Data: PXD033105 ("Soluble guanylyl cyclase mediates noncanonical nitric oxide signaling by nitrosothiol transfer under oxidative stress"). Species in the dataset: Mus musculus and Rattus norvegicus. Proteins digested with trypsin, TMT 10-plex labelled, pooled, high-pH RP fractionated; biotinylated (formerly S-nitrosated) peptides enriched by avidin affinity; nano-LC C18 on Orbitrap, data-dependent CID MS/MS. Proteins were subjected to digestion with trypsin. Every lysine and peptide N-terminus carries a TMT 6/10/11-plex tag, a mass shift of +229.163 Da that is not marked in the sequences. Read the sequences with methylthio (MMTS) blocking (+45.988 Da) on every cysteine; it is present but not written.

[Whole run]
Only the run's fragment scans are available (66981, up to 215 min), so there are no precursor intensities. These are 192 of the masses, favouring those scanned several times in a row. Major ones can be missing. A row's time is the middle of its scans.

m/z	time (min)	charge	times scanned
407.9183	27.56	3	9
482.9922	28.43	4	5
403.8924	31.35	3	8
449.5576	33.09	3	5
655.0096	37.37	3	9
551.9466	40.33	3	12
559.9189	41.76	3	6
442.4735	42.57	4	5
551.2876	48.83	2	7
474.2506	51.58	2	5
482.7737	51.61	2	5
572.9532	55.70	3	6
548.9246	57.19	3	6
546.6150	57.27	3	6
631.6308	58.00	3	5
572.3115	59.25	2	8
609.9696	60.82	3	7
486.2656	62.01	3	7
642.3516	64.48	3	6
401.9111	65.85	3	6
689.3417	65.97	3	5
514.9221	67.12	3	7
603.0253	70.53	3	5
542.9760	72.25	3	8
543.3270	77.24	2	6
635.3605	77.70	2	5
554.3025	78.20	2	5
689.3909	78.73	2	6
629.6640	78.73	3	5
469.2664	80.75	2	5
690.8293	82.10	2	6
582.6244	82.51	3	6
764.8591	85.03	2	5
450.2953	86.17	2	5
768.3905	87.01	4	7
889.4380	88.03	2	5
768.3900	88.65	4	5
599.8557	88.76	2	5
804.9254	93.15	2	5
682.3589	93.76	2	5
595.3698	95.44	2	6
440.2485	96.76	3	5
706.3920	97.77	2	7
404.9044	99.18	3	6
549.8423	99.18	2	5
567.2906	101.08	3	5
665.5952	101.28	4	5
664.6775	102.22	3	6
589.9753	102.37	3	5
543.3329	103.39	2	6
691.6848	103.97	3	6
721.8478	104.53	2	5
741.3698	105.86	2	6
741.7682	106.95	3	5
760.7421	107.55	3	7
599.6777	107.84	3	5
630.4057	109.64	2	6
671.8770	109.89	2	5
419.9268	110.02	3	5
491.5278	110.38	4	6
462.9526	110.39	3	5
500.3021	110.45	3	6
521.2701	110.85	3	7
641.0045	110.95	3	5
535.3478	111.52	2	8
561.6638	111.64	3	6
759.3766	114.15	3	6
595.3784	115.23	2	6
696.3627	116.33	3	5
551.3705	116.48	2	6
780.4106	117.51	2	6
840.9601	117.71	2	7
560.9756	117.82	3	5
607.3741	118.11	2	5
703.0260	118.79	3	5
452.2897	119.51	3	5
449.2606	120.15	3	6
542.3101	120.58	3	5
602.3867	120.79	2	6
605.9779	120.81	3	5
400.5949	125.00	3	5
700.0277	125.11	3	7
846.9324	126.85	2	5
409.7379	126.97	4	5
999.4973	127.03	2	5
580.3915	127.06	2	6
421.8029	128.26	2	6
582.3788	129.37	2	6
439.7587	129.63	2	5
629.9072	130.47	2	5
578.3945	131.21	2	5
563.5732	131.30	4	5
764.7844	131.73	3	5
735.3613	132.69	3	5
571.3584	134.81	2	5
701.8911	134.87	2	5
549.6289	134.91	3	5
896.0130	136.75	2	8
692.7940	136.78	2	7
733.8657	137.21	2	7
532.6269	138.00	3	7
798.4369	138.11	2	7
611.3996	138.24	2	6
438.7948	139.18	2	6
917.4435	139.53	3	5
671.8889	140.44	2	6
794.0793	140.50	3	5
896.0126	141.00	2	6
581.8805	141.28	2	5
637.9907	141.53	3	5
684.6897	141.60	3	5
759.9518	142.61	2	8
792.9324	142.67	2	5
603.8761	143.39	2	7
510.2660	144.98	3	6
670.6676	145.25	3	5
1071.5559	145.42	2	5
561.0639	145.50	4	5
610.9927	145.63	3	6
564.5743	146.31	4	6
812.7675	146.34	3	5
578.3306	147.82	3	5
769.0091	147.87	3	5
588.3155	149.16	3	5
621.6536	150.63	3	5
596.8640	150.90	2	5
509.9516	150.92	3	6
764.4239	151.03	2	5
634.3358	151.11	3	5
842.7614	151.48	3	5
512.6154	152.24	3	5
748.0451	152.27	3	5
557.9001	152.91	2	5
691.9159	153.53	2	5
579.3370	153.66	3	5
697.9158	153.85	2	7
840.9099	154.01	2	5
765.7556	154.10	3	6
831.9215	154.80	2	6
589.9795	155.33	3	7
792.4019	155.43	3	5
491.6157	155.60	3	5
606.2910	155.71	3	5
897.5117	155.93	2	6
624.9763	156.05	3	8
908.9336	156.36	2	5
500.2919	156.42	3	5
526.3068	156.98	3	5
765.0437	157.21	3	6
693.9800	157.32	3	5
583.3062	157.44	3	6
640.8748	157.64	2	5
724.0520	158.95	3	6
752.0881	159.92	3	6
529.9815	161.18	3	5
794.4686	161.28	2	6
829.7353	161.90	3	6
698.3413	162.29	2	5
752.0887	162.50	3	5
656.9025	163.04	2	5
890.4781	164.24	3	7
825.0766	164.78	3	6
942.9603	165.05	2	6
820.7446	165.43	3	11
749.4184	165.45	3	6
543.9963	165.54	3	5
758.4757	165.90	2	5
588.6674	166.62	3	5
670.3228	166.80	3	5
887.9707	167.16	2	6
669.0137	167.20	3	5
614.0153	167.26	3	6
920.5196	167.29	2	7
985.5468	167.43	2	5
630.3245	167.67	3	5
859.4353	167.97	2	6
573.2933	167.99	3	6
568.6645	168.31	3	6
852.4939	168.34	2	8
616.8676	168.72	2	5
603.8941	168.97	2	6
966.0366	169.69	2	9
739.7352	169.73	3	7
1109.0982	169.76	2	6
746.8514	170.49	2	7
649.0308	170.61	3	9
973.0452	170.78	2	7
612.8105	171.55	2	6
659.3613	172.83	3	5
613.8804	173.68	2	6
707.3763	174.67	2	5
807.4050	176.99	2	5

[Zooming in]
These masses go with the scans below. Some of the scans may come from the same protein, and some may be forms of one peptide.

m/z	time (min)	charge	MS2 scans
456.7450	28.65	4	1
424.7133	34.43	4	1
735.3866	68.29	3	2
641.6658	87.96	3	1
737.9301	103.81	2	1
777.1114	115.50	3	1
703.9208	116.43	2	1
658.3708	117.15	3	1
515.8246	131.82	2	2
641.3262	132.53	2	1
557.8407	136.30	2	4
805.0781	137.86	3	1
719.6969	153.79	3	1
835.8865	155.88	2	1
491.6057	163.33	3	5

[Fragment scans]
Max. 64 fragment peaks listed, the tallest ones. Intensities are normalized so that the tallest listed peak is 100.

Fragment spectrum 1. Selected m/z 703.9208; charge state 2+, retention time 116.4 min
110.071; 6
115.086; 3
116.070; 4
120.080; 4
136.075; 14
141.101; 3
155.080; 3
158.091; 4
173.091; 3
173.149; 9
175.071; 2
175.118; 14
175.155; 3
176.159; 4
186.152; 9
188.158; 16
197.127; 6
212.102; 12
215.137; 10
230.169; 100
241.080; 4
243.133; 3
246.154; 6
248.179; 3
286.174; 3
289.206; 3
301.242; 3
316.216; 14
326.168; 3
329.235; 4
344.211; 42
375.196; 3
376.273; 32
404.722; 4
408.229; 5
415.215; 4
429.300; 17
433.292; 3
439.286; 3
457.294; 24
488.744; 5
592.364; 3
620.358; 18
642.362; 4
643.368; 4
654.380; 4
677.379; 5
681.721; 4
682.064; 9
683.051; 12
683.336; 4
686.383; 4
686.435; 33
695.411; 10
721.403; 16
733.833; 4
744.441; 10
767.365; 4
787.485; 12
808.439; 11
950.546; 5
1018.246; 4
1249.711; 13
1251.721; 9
Interpretation: NLYTPNVK
Probability: 0.98
Source protein: Protein TANC1 (Tanc1, Q6F6B3, Rattus norvegicus)
Fragment ions: {"imm. Y": 136.075, "intact tag": 230.169, "a1": 316.216, "b1": 344.211, "y1": 376.273, "a2": 429.300, "b2-H2O": 439.286, "b2": 457.294, "a3": 592.364, "b3": 620.358, "y4": 686.435, "precursor-NH3++": 695.411, "b4": 721.403, "y5": 787.485, "y6": 950.546}

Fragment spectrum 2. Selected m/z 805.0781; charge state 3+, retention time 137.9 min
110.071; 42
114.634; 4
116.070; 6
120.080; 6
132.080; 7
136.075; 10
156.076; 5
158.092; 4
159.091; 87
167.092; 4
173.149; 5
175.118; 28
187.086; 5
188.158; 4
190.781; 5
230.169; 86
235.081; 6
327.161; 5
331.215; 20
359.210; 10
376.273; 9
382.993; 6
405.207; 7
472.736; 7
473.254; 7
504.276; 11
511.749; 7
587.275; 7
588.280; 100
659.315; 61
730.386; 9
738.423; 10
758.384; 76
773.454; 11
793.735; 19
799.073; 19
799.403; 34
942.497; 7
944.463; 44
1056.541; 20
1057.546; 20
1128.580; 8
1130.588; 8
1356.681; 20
Interpretation: ENDAVWLATQNHSTLVTER
Probability: 0.99
Source protein: ARF GTPase-activating protein GIT1 (Git1, Q9Z272, Rattus norvegicus)
Fragment ions: {"imm. H": 110.071, "y1-NH3": 158.092, "imm. W": 159.091, "y1": 175.118, "intact tag": 230.169, "a1": 331.215, "b1": 359.210, "y3": 405.207, "b2": 473.254, "y4": 504.276, "b3": 588.280, "b4": 659.315, "a5": 730.386, "b5": 758.384, "precursor-H2O+++": 799.073, "precursor-NH3+++": 799.403, "y8": 942.497, "b6": 944.463, "y9": 1056.541, "b7": 1057.546, "b8": 1128.580, "y12": 1356.681}

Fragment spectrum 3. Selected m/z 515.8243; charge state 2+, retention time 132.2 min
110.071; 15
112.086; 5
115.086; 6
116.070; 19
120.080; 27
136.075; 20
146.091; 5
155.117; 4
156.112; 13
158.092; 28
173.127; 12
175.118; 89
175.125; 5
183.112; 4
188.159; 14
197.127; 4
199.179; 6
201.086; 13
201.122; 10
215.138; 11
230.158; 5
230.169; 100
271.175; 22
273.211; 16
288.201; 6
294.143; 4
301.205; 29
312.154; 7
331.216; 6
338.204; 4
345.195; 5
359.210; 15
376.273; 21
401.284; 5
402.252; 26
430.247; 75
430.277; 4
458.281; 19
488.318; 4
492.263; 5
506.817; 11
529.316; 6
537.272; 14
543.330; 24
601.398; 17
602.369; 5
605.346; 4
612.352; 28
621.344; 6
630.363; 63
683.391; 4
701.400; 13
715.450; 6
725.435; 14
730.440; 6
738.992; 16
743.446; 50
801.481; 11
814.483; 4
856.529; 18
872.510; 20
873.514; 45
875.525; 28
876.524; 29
Interpretation: AELSLLR
Probability: 0.95
Source protein: Transmembrane anterior posterior transformation protein 1 (Tapt1, Q4VBD2, Mus musculus)
Fragment ions: {"imm. R-NH3": 112.086, "y1-NH3": 158.092, "internal LS-CO": 173.127, "y1": 175.118, "internal LS-H2O": 183.112, "internal LS": 201.122, "intact tag": 230.169, "y2-NH3": 271.175, "a1": 273.211, "y2": 288.201, "b1": 301.205, "y3": 401.284, "a2": 402.252, "b2": 430.247, "y4": 488.318, "precursor-H2O++": 506.817, "b3": 543.330, "y5": 601.398, "a4": 602.369, "b4-H2O": 612.352, "b4": 630.363, "a5": 715.450, "b5-H2O": 725.435, "y6": 730.440, "b5": 743.446, "b6": 856.529}

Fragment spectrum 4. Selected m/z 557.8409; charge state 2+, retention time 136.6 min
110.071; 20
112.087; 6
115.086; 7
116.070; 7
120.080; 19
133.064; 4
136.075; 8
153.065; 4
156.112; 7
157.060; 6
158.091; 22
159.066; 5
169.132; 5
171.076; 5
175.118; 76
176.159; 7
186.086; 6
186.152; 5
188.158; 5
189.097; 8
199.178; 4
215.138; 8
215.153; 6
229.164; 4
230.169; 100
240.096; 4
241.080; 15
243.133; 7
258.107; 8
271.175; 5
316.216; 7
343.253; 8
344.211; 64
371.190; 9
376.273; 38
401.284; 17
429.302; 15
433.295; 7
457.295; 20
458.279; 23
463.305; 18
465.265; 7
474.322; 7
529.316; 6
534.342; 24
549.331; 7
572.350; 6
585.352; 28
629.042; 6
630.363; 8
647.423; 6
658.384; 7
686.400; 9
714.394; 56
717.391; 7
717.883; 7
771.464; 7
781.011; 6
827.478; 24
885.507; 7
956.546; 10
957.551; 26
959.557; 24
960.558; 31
Interpretation: NIQELLR
Probability: 0.95
Source protein: ARF GTPase-activating protein GIT1 (Git1, Q9Z272, Rattus norvegicus) (or a close relative)
Fragment ions: {"imm. R-NH3": 112.087, "y1-NH3": 158.091, "y1": 175.118, "intact tag": 230.169, "y2-NH3": 271.175, "a1": 316.216, "b1": 344.211, "internal IQE": 371.190, "y3": 401.284, "a2": 429.302, "b2": 457.295, "precursor-NH3++": 549.331, "b3": 585.352, "y5": 658.384, "a4": 686.400, "b4": 714.394, "y6": 771.464, "b5": 827.478}

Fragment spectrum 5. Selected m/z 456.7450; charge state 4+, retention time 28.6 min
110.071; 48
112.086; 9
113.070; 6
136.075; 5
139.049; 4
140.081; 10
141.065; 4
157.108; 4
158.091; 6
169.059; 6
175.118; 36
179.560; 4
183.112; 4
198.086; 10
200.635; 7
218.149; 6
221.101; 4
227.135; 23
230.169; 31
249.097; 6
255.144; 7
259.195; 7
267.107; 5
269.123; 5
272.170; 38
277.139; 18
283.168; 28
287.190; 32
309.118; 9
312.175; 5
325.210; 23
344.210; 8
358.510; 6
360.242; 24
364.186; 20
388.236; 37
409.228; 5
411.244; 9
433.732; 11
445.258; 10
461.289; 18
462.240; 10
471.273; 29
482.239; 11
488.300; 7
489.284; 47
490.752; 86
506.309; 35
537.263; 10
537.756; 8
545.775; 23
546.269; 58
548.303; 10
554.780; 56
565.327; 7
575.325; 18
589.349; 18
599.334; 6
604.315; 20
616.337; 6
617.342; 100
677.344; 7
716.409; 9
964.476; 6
Interpretation: GTTQVQGGTAEHRPR
Probability: 0.99
Source protein: Protein TANC1 (Tanc1, Q6F6B3, Rattus norvegicus)
Fragment ions: {"imm. H": 110.071, "imm. R-NH3": 112.086, "y1-H2O": 157.108, "y1-NH3": 158.091, "y1": 175.118, "intact tag": 230.169, "internal EH-H2O": 249.097, "y2-NH3": 255.144, "a1": 259.195, "internal EH": 267.107, "y2": 272.170, "y4++": 283.168, "b1": 287.190, "a2": 360.242, "b2": 388.236, "y3-NH3": 411.244, "y7++": 433.732, "a3": 461.289, "y8++": 462.240, "b3-H2O": 471.273, "y9-NH3++": 482.239, "b3": 489.284, "y9++": 490.752, "y10-H2O++": 545.775, "y10-NH3++": 546.269, "y4-NH3": 548.303, "y10++": 554.780, "y4": 565.327, "a4": 589.349, "b4-H2O": 599.334, "y11++": 604.315, "b4": 617.342, "y5-NH3": 677.344, "b5": 716.409}

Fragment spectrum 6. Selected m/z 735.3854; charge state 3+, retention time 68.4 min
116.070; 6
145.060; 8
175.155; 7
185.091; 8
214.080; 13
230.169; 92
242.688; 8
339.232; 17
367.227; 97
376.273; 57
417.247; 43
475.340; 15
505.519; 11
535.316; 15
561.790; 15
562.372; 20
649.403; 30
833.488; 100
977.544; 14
Interpretation: HPASLSSSGSSGSPSSSVK
Probability: 0.90
Source protein: Protein TANC1 (Tanc1, Q6F6B3, Rattus norvegicus)
Fragment ions: {"internal SG": 145.060, "internal SP": 185.091, "intact tag": 230.169, "a1": 339.232, "b1": 367.227, "y1": 376.273, "y6++": 417.247, "y2": 475.340, "b3": 535.316, "b10-H2O++": 561.790, "y3": 562.372, "y4": 649.403, "y6": 833.488, "y8": 977.544}

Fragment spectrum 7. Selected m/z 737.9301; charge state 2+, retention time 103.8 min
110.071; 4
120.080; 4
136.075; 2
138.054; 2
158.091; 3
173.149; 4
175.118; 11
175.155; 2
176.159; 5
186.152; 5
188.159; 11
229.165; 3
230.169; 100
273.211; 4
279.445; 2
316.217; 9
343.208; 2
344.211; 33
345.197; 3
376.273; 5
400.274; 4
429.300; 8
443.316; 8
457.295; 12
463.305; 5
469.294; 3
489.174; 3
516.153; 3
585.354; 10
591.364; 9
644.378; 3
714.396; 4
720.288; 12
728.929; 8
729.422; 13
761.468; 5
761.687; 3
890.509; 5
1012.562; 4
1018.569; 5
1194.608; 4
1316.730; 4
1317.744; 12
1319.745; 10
Interpretation: NLQEGLQSK
Probability: 0.99
Source protein: Protein TANC1 (Tanc1, Q6F6B3, Rattus norvegicus)
Fragment ions: {"intact tag": 230.169, "a1": 316.217, "b1": 344.211, "y1": 376.273, "a2": 429.300, "b2": 457.295, "y2": 463.305, "b3": 585.354, "y3": 591.364, "b4": 714.396, "precursor-H2O++": 728.929, "precursor-NH3++": 729.422, "y5": 761.468, "y6": 890.509, "b7": 1012.562, "y7": 1018.569}

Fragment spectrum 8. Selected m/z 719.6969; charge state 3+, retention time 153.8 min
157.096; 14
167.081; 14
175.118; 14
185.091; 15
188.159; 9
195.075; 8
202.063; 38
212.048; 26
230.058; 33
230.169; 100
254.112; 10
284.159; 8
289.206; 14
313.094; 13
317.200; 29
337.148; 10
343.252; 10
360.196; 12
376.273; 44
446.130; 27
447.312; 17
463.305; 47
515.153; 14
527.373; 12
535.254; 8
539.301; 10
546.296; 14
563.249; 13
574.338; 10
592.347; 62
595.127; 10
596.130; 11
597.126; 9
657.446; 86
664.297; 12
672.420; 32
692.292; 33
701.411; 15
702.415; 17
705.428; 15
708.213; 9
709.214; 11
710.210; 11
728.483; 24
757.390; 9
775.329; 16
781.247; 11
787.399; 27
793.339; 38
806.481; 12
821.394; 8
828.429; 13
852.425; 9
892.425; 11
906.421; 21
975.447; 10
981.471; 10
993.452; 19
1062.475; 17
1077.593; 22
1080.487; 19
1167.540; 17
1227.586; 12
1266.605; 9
Interpretation: SPCETISSPSSTLESK
Probability: 0.99
Source protein: Protein TANC1 (Tanc1, Q6F6B3, Rattus norvegicus)
Fragment ions: {"intact tag": 230.169, "a1": 289.206, "b1": 317.200, "y1": 376.273, "y2": 463.305, "a3": 535.254, "y8++": 539.301, "b3": 563.249, "y3-H2O": 574.338, "y3": 592.347, "a4": 664.297, "b4": 692.292, "y4": 705.428, "b5-H2O": 775.329, "b5": 793.339, "y5": 806.481, "b6": 906.421, "b7-H2O": 975.447, "b7": 993.452, "b8-H2O": 1062.475, "y8": 1077.593, "b8": 1080.487}

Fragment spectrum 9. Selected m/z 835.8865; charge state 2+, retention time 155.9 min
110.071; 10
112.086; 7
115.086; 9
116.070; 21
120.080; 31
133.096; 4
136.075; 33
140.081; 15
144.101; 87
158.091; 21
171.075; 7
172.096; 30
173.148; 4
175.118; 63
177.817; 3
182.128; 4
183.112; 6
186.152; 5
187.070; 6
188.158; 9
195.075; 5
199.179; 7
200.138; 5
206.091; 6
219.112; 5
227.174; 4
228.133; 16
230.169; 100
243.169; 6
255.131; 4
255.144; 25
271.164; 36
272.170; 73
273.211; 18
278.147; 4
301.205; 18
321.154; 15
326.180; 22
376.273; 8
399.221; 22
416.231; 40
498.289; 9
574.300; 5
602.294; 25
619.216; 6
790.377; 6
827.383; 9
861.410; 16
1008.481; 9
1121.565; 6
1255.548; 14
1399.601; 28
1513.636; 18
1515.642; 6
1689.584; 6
Interpretation: ADGESTAFLCEPR
Probability: 0.99
Source protein: Protein TANC1 (Tanc1, Q6F6B3, Rattus norvegicus)
Fragment ions: {"imm. R-NH3": 112.086, "imm. F": 120.080, "y1-NH3": 158.091, "y1": 175.118, "internal GE": 187.070, "internal AF": 219.112, "intact tag": 230.169, "y2-NH3": 255.144, "y2": 272.170, "a1": 273.211, "b1": 301.205, "b2": 416.231, "a4": 574.300, "b4": 602.294, "b6": 790.377, "b7": 861.410, "b8": 1008.481, "b9": 1121.565, "y11": 1255.548, "b11": 1399.601}

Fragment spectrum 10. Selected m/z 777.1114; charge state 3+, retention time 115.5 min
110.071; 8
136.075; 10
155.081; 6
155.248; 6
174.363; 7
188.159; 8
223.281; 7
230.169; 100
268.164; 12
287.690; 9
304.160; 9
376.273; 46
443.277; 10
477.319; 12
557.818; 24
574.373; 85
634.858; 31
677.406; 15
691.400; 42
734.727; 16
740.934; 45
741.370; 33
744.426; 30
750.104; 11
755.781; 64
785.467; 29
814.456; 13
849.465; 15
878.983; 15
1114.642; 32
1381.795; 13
Interpretation: SLRETVAQPGLVM[+15.9949]QPTK
Probability: 0.99
Source protein: Protein TANC1 (Tanc1, Q6F6B3, Rattus norvegicus)
Fragment ions: {"internal PG": 155.081, "intact tag": 230.169, "internal PGL": 268.164, "y3++": 287.690, "y1": 376.273, "y2": 477.319, "b8++": 557.818, "y3": 574.373, "b10++": 634.858, "b11++": 691.400, "b12++": 740.934, "precursor-CH4SO+++": 755.781, "y5-CH4SO": 785.467, "b13++": 814.456, "y5": 849.465, "b8": 1114.642, "b11": 1381.795}

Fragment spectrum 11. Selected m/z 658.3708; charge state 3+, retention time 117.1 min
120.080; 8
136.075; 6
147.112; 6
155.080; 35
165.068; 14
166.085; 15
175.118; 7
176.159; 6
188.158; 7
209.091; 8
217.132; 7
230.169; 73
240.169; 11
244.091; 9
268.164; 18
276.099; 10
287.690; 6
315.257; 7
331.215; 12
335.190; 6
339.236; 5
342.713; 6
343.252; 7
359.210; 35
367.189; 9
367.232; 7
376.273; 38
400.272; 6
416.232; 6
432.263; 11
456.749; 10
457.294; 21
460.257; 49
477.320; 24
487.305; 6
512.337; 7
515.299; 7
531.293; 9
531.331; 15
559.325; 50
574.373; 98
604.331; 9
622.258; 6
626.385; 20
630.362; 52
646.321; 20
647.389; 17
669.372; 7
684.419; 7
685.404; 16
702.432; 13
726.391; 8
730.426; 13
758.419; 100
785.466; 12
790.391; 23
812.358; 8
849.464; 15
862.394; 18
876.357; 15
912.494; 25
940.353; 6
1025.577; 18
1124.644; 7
Relative to scan 10, this peptide measures about 356.22 Da lighter. The peaks in common include that scan's y1, y2, y3, y3++ and y5. Moved by the same mass: scan 10's b8 to 758.419 (b5 here), b11 to 1025.577 (b8 here).
Interpretation: ETVAQPGLVM[+15.9949]QPTK
Probability: 0.99
Source protein: Protein TANC1 (Tanc1, Q6F6B3, Rattus norvegicus)
Fragment ions: {"internal PG": 155.080, "intact tag": 230.169, "internal PGL": 268.164, "internal M[+15.9949]Q": 276.099, "y3++": 287.690, "a1": 331.215, "y4-H2O++": 342.713, "b1": 359.210, "internal PGLV": 367.232, "y1": 376.273, "y5-H2O++": 416.232, "a2": 432.263, "b2": 460.257, "y2": 477.320, "a3": 531.331, "b3": 559.325, "y3": 574.373, "b4": 630.362, "y4-H2O": 684.419, "y4-NH3": 685.404, "y4": 702.432, "a5": 730.426, "b5": 758.419, "y5-CH4SO": 785.466, "y5": 849.464, "b7": 912.494, "b8": 1025.577, "b9": 1124.644}

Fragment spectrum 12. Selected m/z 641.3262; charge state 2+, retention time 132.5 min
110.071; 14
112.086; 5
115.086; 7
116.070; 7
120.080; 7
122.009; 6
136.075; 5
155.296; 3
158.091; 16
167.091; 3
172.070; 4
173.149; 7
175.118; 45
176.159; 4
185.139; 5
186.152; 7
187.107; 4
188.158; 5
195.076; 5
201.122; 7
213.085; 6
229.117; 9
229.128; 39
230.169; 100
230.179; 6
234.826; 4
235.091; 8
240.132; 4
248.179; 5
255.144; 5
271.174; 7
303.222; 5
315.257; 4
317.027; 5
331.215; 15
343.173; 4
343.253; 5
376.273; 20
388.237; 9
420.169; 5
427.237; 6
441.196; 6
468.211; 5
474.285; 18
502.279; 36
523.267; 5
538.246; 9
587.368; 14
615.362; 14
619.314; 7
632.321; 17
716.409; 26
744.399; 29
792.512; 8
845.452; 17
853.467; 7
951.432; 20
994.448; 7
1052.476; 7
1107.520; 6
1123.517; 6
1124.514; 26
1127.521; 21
Interpretation: TGNLETCLR
Probability: 0.99
Source protein: ARF GTPase-activating protein GIT1 (Git1, Q9Z272, Rattus norvegicus) (or a close relative)
Fragment ions: {"imm. R-NH3": 112.086, "y1-NH3": 158.091, "y1": 175.118, "intact tag": 230.169, "y2-NH3": 271.174, "a1": 303.222, "b1": 331.215, "b2": 388.237, "y3-NH3": 420.169, "a3": 474.285, "b3": 502.279, "y4": 538.246, "a4": 587.368, "b4": 615.362, "precursor-H2O++": 632.321, "a5": 716.409, "b5": 744.399, "b6": 845.452, "y8": 951.432, "b7": 994.448}

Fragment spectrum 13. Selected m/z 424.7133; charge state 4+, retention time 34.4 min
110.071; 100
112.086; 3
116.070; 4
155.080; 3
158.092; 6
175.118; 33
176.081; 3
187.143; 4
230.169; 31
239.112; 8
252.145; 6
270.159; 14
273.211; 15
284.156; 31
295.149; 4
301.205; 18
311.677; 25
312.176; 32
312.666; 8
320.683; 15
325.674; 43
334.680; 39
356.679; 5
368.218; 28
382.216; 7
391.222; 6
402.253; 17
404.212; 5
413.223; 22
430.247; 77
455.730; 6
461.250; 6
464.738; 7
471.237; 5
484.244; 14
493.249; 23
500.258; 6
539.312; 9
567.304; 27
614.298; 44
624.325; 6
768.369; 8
Interpretation: AEHTLM[+15.9949]GPGGSTHR
Probability: 0.99
Source protein: ARF GTPase-activating protein GIT1 (Git1, Q9Z272, Rattus norvegicus)
Fragment ions: {"imm. H": 110.071, "imm. R-NH3": 112.086, "internal GP": 155.080, "y1-NH3": 158.092, "y1": 175.118, "intact tag": 230.169, "internal HT": 239.112, "a1": 273.211, "b3++": 284.156, "y2-NH3": 295.149, "b1": 301.205, "y2": 312.176, "b4-H2O++": 325.674, "b4++": 334.680, "b5-H2O++": 382.216, "b5++": 391.222, "a2": 402.253, "y3": 413.223, "b2": 430.247, "b6-H2O++": 455.730, "b6++": 464.738, "b7-H2O++": 484.244, "b7++": 493.249, "y4": 500.258, "a3": 539.312, "b3": 567.304, "y6": 614.298, "y8": 768.369}

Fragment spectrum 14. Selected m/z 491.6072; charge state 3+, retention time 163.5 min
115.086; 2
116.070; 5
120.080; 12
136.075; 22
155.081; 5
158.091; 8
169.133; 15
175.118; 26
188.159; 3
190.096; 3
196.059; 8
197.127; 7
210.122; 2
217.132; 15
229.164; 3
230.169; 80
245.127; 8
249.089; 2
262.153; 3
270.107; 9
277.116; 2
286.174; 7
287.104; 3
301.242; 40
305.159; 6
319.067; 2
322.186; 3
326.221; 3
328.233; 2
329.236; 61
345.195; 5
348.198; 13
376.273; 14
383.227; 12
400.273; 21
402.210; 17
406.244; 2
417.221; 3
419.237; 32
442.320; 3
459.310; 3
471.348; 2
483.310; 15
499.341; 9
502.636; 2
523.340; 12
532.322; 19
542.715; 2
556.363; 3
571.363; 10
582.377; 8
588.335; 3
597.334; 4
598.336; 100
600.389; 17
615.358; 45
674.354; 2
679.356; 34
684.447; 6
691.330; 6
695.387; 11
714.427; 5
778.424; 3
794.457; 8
Interpretation: VPGDPVM[+15.9949]IPFR
Probability: 0.99
Source protein: Protein TANC1 (Tanc1, Q6F6B3, Rattus norvegicus)
Fragment ions: {"imm. F": 120.080, "internal PG": 155.081, "y1-NH3": 158.091, "internal PV-CO": 169.133, "y1": 175.118, "internal PV": 197.127, "y3++": 210.122, "internal PF-CO": 217.132, "intact tag": 230.169, "internal PF": 245.127, "internal PGD": 270.107, "a1": 301.242, "y2-NH3": 305.159, "y2": 322.186, "b1": 329.236, "y3-NH3": 402.210, "y3": 419.237, "b3": 483.310, "y4": 532.322, "b4": 598.336, "y5-CH4SO": 615.358, "y5": 679.356, "b5": 695.387, "y6-CH4SO": 714.427, "y6": 778.424, "b6": 794.457}

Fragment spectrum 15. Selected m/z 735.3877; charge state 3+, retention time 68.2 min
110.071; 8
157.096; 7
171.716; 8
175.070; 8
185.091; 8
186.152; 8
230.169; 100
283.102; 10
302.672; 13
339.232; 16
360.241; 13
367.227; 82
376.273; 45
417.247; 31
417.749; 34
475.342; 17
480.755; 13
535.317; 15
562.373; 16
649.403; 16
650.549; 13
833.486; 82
Same precursor as scan 6 and at about the same time. The peaks in common include that scan's b1, b3, y1, y2, y3, y4, y6 and y6++.
Interpretation: HPASLSSSGSSGSPSSSVK
Probability: 0.90
Source protein: Protein TANC1 (Tanc1, Q6F6B3, Rattus norvegicus)
Fragment ions: {"imm. H": 110.071, "internal SP-CO": 157.096, "internal SS": 175.070, "internal SP": 185.091, "intact tag": 230.169, "b4-H2O++": 302.672, "a1": 339.232, "b1": 367.227, "y1": 376.273, "y6++": 417.247, "y2": 475.342, "y8-NH3++": 480.755, "b3": 535.317, "y3": 562.373, "y4": 649.403, "y6": 833.486}

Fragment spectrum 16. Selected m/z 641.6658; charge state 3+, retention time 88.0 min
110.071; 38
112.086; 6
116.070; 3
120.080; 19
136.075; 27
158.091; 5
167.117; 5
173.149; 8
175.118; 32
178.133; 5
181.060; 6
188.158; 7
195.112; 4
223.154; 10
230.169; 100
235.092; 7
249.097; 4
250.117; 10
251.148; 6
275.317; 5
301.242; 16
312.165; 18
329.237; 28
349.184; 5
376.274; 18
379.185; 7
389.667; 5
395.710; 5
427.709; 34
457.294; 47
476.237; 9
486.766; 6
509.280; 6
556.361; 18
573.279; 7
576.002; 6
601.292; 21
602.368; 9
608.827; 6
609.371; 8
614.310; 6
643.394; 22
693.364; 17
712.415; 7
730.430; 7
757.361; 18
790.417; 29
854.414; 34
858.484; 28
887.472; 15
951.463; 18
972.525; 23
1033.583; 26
Interpretation: VQVSSQNPPPSPM[+15.9949]PGR
Probability: 0.99
Source protein: Protein TANC1 (Tanc1, Q6F6B3, Rattus norvegicus)
Fragment ions: {"imm. R-NH3": 112.086, "y1-NH3": 158.091, "internal PP-CO": 167.117, "y1": 175.118, "internal PP": 195.112, "intact tag": 230.169, "a1": 301.242, "y3-NH3": 312.165, "b1": 329.237, "y7++": 379.185, "y8-CH4SO++": 395.710, "y8++": 427.709, "b2": 457.294, "y9++": 476.237, "y5-CH4SO": 509.280, "b3": 556.361, "y5": 573.279, "b4": 643.394, "y7-CH4SO": 693.364, "b5-H2O": 712.415, "b5": 730.430, "y7": 757.361, "y8-CH4SO": 790.417, "y8": 854.414, "b6": 858.484, "y9-CH4SO": 887.472, "y9": 951.463, "b7": 972.525}

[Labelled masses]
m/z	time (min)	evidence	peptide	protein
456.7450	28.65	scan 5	GTTQVQGGTAEHRPR	Tanc1
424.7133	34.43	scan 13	AEHTLM[+15.9949]GPGGSTHR	Git1
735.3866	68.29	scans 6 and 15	HPASLSSSGSSGSPSSSVK	Tanc1
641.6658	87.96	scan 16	VQVSSQNPPPSPM[+15.9949]PGR	Tanc1
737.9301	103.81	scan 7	NLQEGLQSK	Tanc1
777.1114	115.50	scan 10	SLRETVAQPGLVM[+15.9949]QPTK	Tanc1
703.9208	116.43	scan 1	NLYTPNVK	Tanc1
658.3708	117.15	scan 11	ETVAQPGLVM[+15.9949]QPTK	Tanc1
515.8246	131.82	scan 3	AELSLLR	Tapt1
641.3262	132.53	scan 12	TGNLETCLR	Git1 (or a close relative)
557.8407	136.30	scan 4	NIQELLR	Git1 (or a close relative)
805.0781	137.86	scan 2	ENDAVWLATQNHSTLVTER	Git1
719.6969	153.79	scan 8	SPCETISSPSSTLESK	Tanc1
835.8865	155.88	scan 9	ADGESTAFLCEPR	Tanc1
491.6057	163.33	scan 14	VPGDPVM[+15.9949]IPFR	Tanc1

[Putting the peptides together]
- Scans 1, 5, 6, 7, 8, 9, 10, 11, 14, 15 and 16: 10 peptides of Protein TANC1 (Tanc1, Q6F6B3, Rattus norvegicus). These scans cover residues 97-107, 204-219, 815-827, 897-904, 1480-1488, 1503-1519, 1544-1559, 1646-1664 and 1695-1709 of its 1849 residues.
- Scans 2, 4, 12 and 13: 4 peptides of ARF GTPase-activating protein GIT1 (Git1, Q9Z272, Rattus norvegicus). These scans cover residues 143-151, 300-318, 497-510 and 664-670 of its 770 residues. 2 of the peptides could also come from a close relative.